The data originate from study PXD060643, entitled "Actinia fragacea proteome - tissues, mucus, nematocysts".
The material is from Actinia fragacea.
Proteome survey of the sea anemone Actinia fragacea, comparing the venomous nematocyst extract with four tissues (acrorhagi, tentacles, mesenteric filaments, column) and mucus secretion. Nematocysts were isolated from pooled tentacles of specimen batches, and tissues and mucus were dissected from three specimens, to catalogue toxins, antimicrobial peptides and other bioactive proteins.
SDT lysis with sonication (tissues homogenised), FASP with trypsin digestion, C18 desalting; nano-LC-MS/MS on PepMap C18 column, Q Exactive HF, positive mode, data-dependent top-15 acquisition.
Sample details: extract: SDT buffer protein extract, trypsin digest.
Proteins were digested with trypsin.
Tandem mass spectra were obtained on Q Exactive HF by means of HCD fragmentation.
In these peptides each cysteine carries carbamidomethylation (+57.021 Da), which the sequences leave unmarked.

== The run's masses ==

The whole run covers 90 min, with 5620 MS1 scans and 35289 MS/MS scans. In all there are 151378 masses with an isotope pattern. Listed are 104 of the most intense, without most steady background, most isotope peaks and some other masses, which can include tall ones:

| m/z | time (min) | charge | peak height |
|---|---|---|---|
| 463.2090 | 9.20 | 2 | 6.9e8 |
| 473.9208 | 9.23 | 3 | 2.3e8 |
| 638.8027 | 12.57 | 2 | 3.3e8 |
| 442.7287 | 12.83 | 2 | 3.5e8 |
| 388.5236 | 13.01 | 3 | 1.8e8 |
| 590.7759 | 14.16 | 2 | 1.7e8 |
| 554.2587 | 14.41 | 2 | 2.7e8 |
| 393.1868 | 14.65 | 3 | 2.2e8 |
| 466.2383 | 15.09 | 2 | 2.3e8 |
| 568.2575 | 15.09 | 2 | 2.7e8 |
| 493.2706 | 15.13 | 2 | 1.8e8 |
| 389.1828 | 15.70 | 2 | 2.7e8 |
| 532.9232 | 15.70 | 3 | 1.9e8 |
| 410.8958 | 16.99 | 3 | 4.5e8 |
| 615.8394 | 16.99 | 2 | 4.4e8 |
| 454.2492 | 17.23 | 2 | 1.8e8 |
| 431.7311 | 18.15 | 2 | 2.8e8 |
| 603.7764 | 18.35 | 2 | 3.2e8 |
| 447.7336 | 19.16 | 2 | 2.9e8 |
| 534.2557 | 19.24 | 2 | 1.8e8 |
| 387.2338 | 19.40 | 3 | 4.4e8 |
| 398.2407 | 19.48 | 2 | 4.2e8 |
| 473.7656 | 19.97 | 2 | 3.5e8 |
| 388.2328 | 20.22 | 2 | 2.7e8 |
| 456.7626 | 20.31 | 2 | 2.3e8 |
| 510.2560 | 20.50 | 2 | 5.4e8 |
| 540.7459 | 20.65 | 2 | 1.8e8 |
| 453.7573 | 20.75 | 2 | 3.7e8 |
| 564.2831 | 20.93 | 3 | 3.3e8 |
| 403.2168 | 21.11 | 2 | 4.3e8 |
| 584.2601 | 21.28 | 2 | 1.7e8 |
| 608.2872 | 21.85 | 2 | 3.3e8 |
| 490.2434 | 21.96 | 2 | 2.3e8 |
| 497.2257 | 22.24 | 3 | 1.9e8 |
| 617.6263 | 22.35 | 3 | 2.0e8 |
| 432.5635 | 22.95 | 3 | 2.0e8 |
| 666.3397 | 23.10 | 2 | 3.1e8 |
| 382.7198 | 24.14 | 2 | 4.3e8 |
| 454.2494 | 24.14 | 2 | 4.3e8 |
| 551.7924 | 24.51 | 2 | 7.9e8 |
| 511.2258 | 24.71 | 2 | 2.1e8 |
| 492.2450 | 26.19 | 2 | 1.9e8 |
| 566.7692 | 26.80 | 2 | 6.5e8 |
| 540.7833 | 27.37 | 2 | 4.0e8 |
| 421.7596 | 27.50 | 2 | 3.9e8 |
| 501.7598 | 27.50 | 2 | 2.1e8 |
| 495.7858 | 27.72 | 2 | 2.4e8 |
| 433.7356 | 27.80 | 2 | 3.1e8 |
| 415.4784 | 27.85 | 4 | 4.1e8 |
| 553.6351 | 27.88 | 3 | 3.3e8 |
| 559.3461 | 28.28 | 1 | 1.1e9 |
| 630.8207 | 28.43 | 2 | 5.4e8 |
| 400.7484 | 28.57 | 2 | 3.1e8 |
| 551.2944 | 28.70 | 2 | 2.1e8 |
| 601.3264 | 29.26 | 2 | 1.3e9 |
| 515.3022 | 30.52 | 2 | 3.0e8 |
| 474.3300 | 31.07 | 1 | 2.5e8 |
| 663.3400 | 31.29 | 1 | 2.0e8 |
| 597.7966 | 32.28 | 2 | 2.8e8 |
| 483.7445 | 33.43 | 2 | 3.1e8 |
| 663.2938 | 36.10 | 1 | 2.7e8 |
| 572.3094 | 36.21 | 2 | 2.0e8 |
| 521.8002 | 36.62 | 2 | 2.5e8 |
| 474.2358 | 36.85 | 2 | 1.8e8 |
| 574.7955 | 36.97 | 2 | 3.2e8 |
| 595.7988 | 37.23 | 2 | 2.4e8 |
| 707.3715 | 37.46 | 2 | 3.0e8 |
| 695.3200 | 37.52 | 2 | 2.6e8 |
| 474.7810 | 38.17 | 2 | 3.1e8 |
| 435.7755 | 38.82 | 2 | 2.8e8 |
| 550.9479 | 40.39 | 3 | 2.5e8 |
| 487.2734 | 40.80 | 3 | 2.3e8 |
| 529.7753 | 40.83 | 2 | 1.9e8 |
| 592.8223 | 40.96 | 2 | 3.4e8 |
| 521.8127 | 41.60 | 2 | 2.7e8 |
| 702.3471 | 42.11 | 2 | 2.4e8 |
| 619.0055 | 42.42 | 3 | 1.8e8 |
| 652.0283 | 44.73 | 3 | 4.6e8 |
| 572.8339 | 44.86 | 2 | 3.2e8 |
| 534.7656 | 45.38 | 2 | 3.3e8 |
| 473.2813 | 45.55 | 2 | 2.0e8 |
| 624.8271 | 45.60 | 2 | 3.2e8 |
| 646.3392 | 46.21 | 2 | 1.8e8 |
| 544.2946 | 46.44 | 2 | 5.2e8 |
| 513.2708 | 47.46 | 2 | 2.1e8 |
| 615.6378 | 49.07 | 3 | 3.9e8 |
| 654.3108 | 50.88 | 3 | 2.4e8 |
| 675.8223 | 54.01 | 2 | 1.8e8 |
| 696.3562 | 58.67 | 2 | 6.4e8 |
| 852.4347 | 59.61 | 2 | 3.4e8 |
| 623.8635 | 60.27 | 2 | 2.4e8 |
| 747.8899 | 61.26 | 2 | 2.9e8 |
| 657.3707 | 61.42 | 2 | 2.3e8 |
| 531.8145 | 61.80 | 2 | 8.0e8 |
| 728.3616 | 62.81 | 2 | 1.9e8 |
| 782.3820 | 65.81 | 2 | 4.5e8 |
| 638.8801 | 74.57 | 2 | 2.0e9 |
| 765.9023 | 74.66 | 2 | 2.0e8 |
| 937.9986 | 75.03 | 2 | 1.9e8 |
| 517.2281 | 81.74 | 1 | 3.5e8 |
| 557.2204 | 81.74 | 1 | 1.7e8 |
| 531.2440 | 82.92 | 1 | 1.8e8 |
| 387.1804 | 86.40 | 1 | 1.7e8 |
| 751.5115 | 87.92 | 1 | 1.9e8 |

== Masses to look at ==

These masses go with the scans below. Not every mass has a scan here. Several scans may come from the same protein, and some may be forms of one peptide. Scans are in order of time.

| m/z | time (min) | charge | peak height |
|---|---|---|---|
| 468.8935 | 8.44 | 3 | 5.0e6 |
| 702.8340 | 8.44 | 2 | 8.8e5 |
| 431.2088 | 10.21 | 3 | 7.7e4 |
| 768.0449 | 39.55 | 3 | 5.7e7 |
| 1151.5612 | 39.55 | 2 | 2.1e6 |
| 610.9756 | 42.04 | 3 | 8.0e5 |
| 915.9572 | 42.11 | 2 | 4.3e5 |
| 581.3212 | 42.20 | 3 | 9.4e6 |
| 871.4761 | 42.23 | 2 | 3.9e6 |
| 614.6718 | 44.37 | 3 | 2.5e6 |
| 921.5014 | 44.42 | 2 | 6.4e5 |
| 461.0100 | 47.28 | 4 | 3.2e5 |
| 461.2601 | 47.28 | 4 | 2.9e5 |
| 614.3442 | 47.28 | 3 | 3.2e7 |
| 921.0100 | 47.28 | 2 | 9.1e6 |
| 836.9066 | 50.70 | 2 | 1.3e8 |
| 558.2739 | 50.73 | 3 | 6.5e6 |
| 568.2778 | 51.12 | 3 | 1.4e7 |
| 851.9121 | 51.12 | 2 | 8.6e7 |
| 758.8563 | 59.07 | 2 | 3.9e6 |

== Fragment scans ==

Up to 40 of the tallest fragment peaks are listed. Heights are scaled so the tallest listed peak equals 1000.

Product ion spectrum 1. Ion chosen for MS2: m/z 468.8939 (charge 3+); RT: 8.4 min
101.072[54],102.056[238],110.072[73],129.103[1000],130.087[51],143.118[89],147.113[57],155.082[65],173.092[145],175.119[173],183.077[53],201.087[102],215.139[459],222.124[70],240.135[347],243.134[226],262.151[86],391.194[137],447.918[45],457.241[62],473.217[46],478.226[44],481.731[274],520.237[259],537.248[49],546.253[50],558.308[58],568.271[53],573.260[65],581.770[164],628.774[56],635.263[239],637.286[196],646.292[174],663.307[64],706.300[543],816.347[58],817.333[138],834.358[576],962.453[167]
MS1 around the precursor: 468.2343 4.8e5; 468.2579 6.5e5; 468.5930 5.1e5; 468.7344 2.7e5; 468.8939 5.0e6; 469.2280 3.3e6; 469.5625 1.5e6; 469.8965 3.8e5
Candidate: IEAEKQADESER, probability 99%
Protein: Tropomyosin-like (LOC116303629, A0A6P8IPS3, Actinia tenebrosa)
Fragment assignments: 101.07 = immonium Q; 102.06 = immonium E; 173.09 = int(EA-CO); 175.12 = y1; 183.08 = int(EA-H2O); 201.09 = int(EA); 215.14 = a2; 243.13 = b2; 391.19 = y3; 457.24 = int(AEKQ); 473.22 = y8-NH3^2; 481.73 = y8^2; 520.24 = y4; 537.25 = y9-H2O^2; 546.25 = y9^2; 573.26 = y10-NH3^2; 581.77 = y10^2; 635.26 = y5; 637.29 = y11-H2O^2; 646.29 = y11^2; 706.30 = y6; 816.35 = y7-H2O; 817.33 = y7-NH3; 834.36 = y7; 962.45 = y8

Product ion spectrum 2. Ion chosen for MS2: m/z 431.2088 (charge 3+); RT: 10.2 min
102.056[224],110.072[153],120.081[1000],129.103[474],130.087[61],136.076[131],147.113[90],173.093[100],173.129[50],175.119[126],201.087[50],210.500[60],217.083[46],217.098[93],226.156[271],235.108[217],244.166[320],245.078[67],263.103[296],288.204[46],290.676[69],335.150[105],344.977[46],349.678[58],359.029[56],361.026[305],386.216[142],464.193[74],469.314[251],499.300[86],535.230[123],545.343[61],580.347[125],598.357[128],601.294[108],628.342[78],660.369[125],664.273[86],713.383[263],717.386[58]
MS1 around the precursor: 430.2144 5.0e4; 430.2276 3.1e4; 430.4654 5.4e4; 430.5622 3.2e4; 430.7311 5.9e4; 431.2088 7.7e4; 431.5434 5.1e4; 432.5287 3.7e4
Candidate: RQTLEEAECR, probability 90%
Protein: Tropomyosin-like (LOC116303629, A0A6P8IPS3, Actinia tenebrosa)
Fragment assignments: 102.06 = immonium E; 175.12 = y1; 335.15 = y2; 386.22 = b3; 464.19 = y3; 499.30 = b4; 535.23 = y4; 628.34 = b5; 664.27 = y5

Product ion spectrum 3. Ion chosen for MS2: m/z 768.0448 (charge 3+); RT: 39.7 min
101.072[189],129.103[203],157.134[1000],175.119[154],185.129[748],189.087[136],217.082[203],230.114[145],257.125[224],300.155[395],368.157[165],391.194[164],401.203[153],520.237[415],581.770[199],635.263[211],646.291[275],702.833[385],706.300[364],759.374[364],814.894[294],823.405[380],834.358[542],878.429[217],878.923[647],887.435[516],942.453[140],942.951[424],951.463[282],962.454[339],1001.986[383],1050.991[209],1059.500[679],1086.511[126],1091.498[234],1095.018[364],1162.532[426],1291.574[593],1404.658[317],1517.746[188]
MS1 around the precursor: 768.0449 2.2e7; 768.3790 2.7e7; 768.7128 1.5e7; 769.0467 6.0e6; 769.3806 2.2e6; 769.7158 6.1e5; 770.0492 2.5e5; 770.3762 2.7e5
Against scan 1, this peptide measures about 897.45 Da heavier. Recurring here: that scan's y3, y4, y5, y6, y7, y8, y10^2 and y11^2.
Candidate: LADTQQQLIEAEKQADESER, probability 99%
Protein: Tropomyosin-like (LOC116303629, A0A6P8IPS3, Actinia tenebrosa)
Fragment assignments: 101.07 = immonium Q; 157.13 = a2; 175.12 = y1; 185.13 = b2; 189.09 = int(DT-CO); 217.08 = int(DT); 230.11 = int(TQ); 257.13 = int(QQ); 300.16 = b3; 391.19 = y3; 401.20 = b4; 520.24 = y4; 581.77 = y10^2; 635.26 = y5; 646.29 = y11^2; 702.83 = y12^2; 706.30 = y6; 759.37 = y13^2; 814.89 = y14-NH3^2; 823.41 = y14^2; 834.36 = y7; 878.43 = y15-H2O^2; 878.92 = y15-NH3^2; 887.44 = y15^2; 942.45 = y16-H2O^2; 942.95 = y16-NH3^2; 951.46 = y16^2; 962.45 = y8; 1001.99 = y17^2; 1050.99 = y18-NH3^2; 1059.50 = y18^2; 1086.51 = y19-NH3^2; 1091.50 = y9; 1095.02 = y19^2; 1162.53 = y10; 1291.57 = y11; 1404.66 = y12; 1517.75 = y13

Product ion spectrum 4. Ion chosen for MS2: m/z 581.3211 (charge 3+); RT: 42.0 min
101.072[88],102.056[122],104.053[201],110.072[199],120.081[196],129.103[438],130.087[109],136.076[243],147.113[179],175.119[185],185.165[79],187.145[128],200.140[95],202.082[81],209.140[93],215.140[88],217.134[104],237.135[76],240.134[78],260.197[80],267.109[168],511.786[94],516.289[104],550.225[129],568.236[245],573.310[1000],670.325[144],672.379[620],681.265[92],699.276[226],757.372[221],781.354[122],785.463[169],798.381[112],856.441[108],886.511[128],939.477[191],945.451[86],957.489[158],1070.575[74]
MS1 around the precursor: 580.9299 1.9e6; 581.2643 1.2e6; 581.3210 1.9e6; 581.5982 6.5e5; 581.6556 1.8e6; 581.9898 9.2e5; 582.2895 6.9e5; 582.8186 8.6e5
Candidate: KQLEEEVTLVGNNLR, probability 99%
Protein: Tropomyosin-like (LOC116303629, A0A6P8IPS3, Actinia tenebrosa)
Fragment assignments: 101.07 = immonium Q; 102.06 = immonium E; 175.12 = y1; 187.15 = int(TL-CO); 215.14 = int(TL); 240.13 = b2-NH3; 516.29 = y4; 573.31 = y5; 672.38 = y6; 757.37 = b6; 785.46 = y7; 856.44 = b7; 886.51 = y8; 939.48 = b8-H2O; 957.49 = b8; 1070.58 = b9

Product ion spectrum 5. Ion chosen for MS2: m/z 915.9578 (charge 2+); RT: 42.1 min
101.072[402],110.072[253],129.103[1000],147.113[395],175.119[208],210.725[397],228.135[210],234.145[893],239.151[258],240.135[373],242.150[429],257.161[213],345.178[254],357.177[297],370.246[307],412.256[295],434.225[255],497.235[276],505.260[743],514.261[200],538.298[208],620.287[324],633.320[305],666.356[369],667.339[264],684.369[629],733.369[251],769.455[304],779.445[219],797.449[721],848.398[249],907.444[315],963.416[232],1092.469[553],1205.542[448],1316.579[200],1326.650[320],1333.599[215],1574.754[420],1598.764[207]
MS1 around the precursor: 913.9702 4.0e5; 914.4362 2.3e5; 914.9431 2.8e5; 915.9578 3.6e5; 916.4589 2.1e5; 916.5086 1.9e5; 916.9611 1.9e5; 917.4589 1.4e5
Candidate: KQLQQLEDDLDAAESK, probability 99%
Protein: Tropomyosin-like (LOC116303629, A0A6P8IPS3, Actinia tenebrosa)
Fragment assignments: 101.07 = immonium Q; 129.10 = y1-H2O; 147.11 = y1; 234.15 = y2; 239.15 = b2-H2O; 240.14 = b2-NH3; 242.15 = int(QL); 257.16 = b2; 345.18 = y3-H2O; 370.25 = b3; 434.23 = y4; 505.26 = y5; 620.29 = y6; 733.37 = y7; 848.40 = y8; 907.44 = precursor-NH3^2; 963.42 = y9; 1092.47 = y10; 1205.54 = y11; 1316.58 = y12-NH3; 1326.65 = b11; 1333.60 = y12; 1574.75 = y14

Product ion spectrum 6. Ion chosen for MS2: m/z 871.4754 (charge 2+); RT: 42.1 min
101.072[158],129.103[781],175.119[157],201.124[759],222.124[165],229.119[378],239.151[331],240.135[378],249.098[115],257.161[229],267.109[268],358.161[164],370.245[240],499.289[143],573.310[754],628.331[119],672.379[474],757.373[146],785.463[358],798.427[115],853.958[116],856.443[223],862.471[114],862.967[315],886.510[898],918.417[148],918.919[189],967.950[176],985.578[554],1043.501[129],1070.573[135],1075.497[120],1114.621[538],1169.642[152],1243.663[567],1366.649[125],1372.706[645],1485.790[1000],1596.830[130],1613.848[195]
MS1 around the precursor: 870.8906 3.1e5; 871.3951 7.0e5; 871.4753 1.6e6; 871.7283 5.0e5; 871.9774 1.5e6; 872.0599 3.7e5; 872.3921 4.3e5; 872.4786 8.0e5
Same neutral mass as scan 4, at another charge and at about the same time. Shared peaks include that scan's b6, b7, b9, y1, y5, y6, y7 and y8.
Candidate: KQLEEEVTLVGNNLR, probability 99%
Protein: Tropomyosin-like (LOC116303629, A0A6P8IPS3, Actinia tenebrosa)
Fragment assignments: 101.07 = immonium Q; 175.12 = y1; 201.12 = int(VT); 229.12 = int(EV); 239.15 = b2-H2O; 240.14 = b2-NH3; 257.16 = b2; 358.16 = int(EEV); 370.25 = b3; 499.29 = b4; 573.31 = y5; 628.33 = b5; 672.38 = y6; 757.37 = b6; 785.46 = y7; 798.43 = y14-H2O^2; 856.44 = b7; 862.47 = precursor-H2O^2; 862.97 = precursor-NH3^2; 886.51 = y8; 985.58 = y9; 1070.57 = b9; 1114.62 = y10; 1169.64 = b10; 1243.66 = y11; 1372.71 = y12; 1485.79 = y13; 1596.83 = y14-NH3; 1613.85 = y14

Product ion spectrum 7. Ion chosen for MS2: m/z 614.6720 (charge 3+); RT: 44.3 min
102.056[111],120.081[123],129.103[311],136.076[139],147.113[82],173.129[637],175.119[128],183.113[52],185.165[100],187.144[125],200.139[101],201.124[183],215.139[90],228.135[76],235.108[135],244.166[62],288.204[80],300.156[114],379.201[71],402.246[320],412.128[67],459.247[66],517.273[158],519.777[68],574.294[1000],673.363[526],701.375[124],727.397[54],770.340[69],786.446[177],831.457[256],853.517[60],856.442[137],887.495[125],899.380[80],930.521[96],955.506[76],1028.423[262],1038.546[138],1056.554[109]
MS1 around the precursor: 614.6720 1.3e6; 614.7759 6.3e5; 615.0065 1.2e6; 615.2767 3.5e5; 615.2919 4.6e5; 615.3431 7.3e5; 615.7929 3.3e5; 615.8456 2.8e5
Candidate: VKQLEEEVTLVGN[Deamidated]NLR, probability 95%
Protein: Tropomyosin-like (LOC116303629, A0A6P8IPS3, Actinia tenebrosa)
Fragment assignments: 102.06 = immonium E; 173.13 = int(VT-CO); 175.12 = y1; 183.11 = int(VT-H2O); 187.14 = int(TL-CO); 200.14 = int(NL-CO); 201.12 = int(VT); 215.14 = int(TL); 228.14 = int(NL); 288.20 = y2; 402.25 = y3; 517.27 = y4; 519.78 = b9-H2O^2; 574.29 = y5; 673.36 = y6; 727.40 = b6; 786.45 = y7; 856.44 = b7; 887.50 = y8; 955.51 = b8; 1038.55 = b9-H2O; 1056.55 = b9

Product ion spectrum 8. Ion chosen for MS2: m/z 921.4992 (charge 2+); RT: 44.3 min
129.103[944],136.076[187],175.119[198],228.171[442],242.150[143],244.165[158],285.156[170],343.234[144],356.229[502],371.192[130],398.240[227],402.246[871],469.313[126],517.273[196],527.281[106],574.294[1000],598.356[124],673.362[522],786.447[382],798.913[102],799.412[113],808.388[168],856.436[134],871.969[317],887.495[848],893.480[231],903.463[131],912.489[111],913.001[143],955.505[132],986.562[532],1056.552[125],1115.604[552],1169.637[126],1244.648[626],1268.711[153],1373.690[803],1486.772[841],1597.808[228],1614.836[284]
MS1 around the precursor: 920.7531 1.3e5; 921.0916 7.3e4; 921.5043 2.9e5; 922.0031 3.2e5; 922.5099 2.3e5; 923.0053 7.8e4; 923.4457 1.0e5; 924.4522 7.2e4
Same neutral mass as scan 7, at another charge and at about the same time. The peaks in common include scan 7's b9, y1, y3, y4, y5, y6, y7 and y8.
Candidate: VKQLEEEVTLVGN[Deamidated]NLR, probability 90%
Protein: Tropomyosin-like (LOC116303629, A0A6P8IPS3, Actinia tenebrosa)
Fragment assignments: 175.12 = y1; 228.17 = b2; 242.15 = int(QL); 356.23 = b3; 371.19 = int(QLE); 402.25 = y3; 469.31 = b4; 517.27 = y4; 574.29 = y5; 598.36 = b5; 673.36 = y6; 786.45 = y7; 798.91 = y14-H2O^2; 799.41 = y14-NH3^2; 856.44 = b7; 871.97 = y15^2; 887.50 = y8; 912.49 = precursor-H2O^2; 955.51 = b8; 986.56 = y9; 1056.55 = b9; 1115.60 = y10; 1169.64 = b10; 1244.65 = y11; 1268.71 = b11; 1373.69 = y12; 1486.77 = y13; 1597.81 = y14-NH3; 1614.84 = y14

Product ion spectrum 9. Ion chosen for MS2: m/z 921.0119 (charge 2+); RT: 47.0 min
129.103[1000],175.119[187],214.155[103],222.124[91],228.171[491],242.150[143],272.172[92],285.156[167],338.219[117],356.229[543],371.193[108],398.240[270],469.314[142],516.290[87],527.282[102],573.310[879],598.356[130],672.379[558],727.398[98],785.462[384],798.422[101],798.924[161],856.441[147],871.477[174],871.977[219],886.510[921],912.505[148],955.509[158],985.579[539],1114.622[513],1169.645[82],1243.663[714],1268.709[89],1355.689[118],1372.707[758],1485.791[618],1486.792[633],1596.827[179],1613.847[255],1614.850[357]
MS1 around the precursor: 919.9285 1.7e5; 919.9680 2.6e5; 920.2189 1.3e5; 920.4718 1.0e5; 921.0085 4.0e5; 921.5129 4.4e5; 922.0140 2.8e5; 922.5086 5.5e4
Relative to scan 8, this peptide measures about 0.97 Da lighter. Shared peaks include scan 8's b3, b4, b5, b7, b8, b10, b11 and y1. Moved by the same mass: that scan's y4 to 516.29, y5 to 573.31, y6 to 672.38, y7 to 785.46, y8 to 886.51.
Candidate: VKQLEEEVTLVGNNLR, probability 99%
Protein: Tropomyosin-like (LOC116303629, A0A6P8IPS3, Actinia tenebrosa)
Fragment assignments: 175.12 = y1; 214.16 = int(QL-CO); 228.17 = b2; 242.15 = int(QL); 338.22 = b3-H2O; 356.23 = b3; 371.19 = int(QLE); 469.31 = b4; 516.29 = y4; 573.31 = y5; 598.36 = b5; 672.38 = y6; 727.40 = b6; 785.46 = y7; 798.42 = y14-H2O^2; 798.92 = y14-H2O^2 iso1; 856.44 = b7; 871.48 = y15^2; 871.98 = y15^2 iso1; 886.51 = y8; 912.51 = precursor-NH3^2; 955.51 = b8; 985.58 = y9; 1114.62 = y10; 1169.65 = b10; 1243.66 = y11; 1268.71 = b11; 1355.69 = y12-NH3; 1372.71 = y12; 1485.79 = y13; 1486.79 = y13 iso1; 1596.83 = y14-NH3; 1613.85 = y14; 1614.85 = y14 iso1

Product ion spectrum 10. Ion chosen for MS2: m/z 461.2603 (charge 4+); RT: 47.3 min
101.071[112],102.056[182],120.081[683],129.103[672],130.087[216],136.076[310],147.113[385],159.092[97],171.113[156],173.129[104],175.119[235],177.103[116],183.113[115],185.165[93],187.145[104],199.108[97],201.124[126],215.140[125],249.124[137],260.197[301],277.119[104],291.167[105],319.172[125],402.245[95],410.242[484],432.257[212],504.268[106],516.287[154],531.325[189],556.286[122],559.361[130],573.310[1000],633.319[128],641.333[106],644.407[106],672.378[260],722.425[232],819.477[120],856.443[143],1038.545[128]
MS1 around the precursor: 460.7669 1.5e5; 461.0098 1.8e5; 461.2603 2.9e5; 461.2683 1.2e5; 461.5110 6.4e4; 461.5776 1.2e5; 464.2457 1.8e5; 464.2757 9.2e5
Candidate: VKQLEEEVTLVGNNLR picked at isotope +1, probability 90%
Protein: Tropomyosin-like (LOC116303629, A0A6P8IPS3, Actinia tenebrosa)
Fragment assignments: 101.07 = immonium Q; 102.06 = immonium E; 175.12 = y1; 291.17 = b5-NH3^2; 402.25 = y3; 516.29 = y4; 556.29 = y5-NH3; 573.31 = y5; 672.38 = y6; 856.44 = b7; 1038.55 = b9-H2O

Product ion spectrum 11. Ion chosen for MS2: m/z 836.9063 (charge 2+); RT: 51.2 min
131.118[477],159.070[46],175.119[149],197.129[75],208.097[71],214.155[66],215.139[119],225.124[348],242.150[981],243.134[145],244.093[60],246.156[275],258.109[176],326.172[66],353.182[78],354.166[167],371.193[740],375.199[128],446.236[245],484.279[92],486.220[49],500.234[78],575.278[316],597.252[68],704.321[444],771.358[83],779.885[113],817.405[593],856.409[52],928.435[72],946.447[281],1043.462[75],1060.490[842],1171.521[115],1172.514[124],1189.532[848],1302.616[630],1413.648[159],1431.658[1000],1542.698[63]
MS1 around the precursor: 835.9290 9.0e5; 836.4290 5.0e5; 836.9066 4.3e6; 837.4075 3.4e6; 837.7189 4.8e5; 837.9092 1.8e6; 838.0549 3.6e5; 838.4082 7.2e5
Candidate: LQELENELEEAEAR, probability 99%
Protein: Tropomyosin-like (LOC116303629, A0A6P8IPS3, Actinia tenebrosa)
Fragment assignments: 175.12 = y1; 214.16 = a2; 215.14 = int(EL-CO); 225.12 = b2-NH3; 242.15 = b2; 243.13 = int(EL); 244.09 = int(EN); 246.16 = y2; 258.11 = int(QE); 353.18 = b3-H2O; 354.17 = b3-NH3; 371.19 = b3; 375.20 = y3; 446.24 = y4; 484.28 = b4; 486.22 = int(ELEN); 500.23 = int(QELE); 575.28 = y5; 704.32 = y6; 771.36 = y13-H2O^2; 817.41 = y7; 856.41 = b7; 928.44 = y8-H2O; 946.45 = y8; 1043.46 = y9-NH3; 1060.49 = y9; 1171.52 = y10-H2O; 1172.51 = y10-NH3; 1189.53 = y10; 1302.62 = y11; 1413.65 = y12-H2O; 1431.66 = y12; 1542.70 = y13-NH3

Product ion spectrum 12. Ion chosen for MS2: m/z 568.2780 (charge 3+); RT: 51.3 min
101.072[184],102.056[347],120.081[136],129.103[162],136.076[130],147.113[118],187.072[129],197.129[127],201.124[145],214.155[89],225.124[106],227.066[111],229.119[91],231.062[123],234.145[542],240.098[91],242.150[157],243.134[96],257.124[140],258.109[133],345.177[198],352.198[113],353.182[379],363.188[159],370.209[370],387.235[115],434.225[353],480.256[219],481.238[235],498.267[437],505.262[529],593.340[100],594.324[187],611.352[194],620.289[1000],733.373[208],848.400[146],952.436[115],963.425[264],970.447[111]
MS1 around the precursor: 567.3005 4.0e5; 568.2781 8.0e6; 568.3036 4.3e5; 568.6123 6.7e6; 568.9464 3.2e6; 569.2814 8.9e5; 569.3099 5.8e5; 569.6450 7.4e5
Against scan 5, the neutral mass is about 128.09 Da lighter. The peaks in common include that scan's y1, y2, y4, y5, y6, y7, y8 and y9. Shifted by that mass: that scan's b3 to 242.15 (b2 here).
Candidate: QLQQLEDDLDAAESK, probability 99%
Protein: Tropomyosin-like (LOC116303629, A0A6P8IPS3, Actinia tenebrosa)
Fragment assignments: 101.07 = a1; 102.06 = immonium E; 129.10 = y1-H2O; 147.11 = y1; 187.07 = int(DA); 201.12 = int(DL-CO); 214.16 = a2; 225.12 = b2-NH3; 229.12 = int(DL); 231.06 = int(DD); 234.15 = y2; 242.15 = b2; 243.13 = int(LE); 257.12 = int(QQ); 258.11 = int(DAA); 345.18 = y3-H2O; 352.20 = b3-H2O; 353.18 = b3-NH3; 363.19 = y3; 370.21 = b3; 434.23 = y4; 480.26 = b4-H2O; 481.24 = b4-NH3; 498.27 = b4; 505.26 = y5; 593.34 = b5-H2O; 594.32 = b5-NH3; 611.35 = b5; 620.29 = y6; 733.37 = y7; 848.40 = y8; 952.44 = b8-H2O; 963.43 = y9; 970.45 = b8

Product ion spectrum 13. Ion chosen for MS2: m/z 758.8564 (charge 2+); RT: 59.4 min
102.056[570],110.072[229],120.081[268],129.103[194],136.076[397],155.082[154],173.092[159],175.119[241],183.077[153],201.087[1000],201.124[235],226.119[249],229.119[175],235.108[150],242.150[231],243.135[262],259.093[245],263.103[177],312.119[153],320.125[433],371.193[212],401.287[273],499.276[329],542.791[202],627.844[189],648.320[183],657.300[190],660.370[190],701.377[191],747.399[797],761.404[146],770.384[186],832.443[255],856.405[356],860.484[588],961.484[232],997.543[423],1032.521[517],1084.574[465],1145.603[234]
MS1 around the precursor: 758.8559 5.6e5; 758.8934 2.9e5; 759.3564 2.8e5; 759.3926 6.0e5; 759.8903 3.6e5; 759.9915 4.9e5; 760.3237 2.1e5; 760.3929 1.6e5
Compared with scan 11, the neutral mass is about 156.10 Da lighter. The peaks in common include scan 11's b2, b3 and b7.
Candidate: LQELENELEEAEA, probability 60% / something unlisted, probability 40%
Protein: Tropomyosin-like (LOC116303629, A0A6P8IPS3, Actinia tenebrosa), if the peptide is right
Fragment assignments: 102.06 = immonium E; 201.09 = y2-H2O; 242.15 = b2; 371.19 = b3; 856.41 = b7

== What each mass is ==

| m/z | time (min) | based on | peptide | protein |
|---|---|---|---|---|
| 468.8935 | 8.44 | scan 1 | IEAEKQADESER | Tropomyosin-like (A0A6P8IPS3) |
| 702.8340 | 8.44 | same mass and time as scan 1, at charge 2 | IEAEKQADESER | Tropomyosin-like (A0A6P8IPS3) |
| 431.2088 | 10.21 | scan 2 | RQTLEEAECR | Tropomyosin-like (A0A6P8IPS3) |
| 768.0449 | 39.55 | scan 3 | LADTQQQLIEAEKQADESER | Tropomyosin-like (A0A6P8IPS3) |
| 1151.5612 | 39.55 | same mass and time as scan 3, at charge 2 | LADTQQQLIEAEKQADESER | Tropomyosin-like (A0A6P8IPS3) |
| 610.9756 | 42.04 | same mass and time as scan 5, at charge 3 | KQLQQLEDDLDAAESK | Tropomyosin-like (A0A6P8IPS3) |
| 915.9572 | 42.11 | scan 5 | KQLQQLEDDLDAAESK | Tropomyosin-like (A0A6P8IPS3) |
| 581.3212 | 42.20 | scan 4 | KQLEEEVTLVGNNLR | Tropomyosin-like (A0A6P8IPS3) |
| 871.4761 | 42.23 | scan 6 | KQLEEEVTLVGNNLR | Tropomyosin-like (A0A6P8IPS3) |
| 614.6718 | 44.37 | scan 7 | VKQLEEEVTLVGN[Deamidated]NLR | Tropomyosin-like (A0A6P8IPS3) |
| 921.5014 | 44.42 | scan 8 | VKQLEEEVTLVGN[Deamidated]NLR | Tropomyosin-like (A0A6P8IPS3) |
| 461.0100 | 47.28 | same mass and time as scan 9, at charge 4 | VKQLEEEVTLVGNNLR | Tropomyosin-like (A0A6P8IPS3) |
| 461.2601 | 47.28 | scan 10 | VKQLEEEVTLVGNNLR picked at isotope +1 | Tropomyosin-like (A0A6P8IPS3) |
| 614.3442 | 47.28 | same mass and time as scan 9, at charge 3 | VKQLEEEVTLVGNNLR | Tropomyosin-like (A0A6P8IPS3) |
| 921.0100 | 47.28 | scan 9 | VKQLEEEVTLVGNNLR | Tropomyosin-like (A0A6P8IPS3) |
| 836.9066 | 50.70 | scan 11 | LQELENELEEAEAR | Tropomyosin-like (A0A6P8IPS3) |
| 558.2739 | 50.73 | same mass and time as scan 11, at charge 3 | LQELENELEEAEAR | Tropomyosin-like (A0A6P8IPS3) |
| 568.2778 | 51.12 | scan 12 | QLQQLEDDLDAAESK | Tropomyosin-like (A0A6P8IPS3) |
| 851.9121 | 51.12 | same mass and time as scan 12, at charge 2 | QLQQLEDDLDAAESK | Tropomyosin-like (A0A6P8IPS3) |
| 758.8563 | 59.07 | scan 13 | LQELENELEEAEA (uncertain) | Tropomyosin-like (A0A6P8IPS3), if the peptide is right |

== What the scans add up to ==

- Scans 1, 2, 3, 4, 5, 6, 7, 8, 9, 10, 11 and 12: 8 peptides of Tropomyosin-like (LOC116303629, A0A6P8IPS3, Actinia tenebrosa). These scans cover residues 12-21, 48-83, 127-140 and 148-163 of its 242 residues. Scan 13 may belong here too.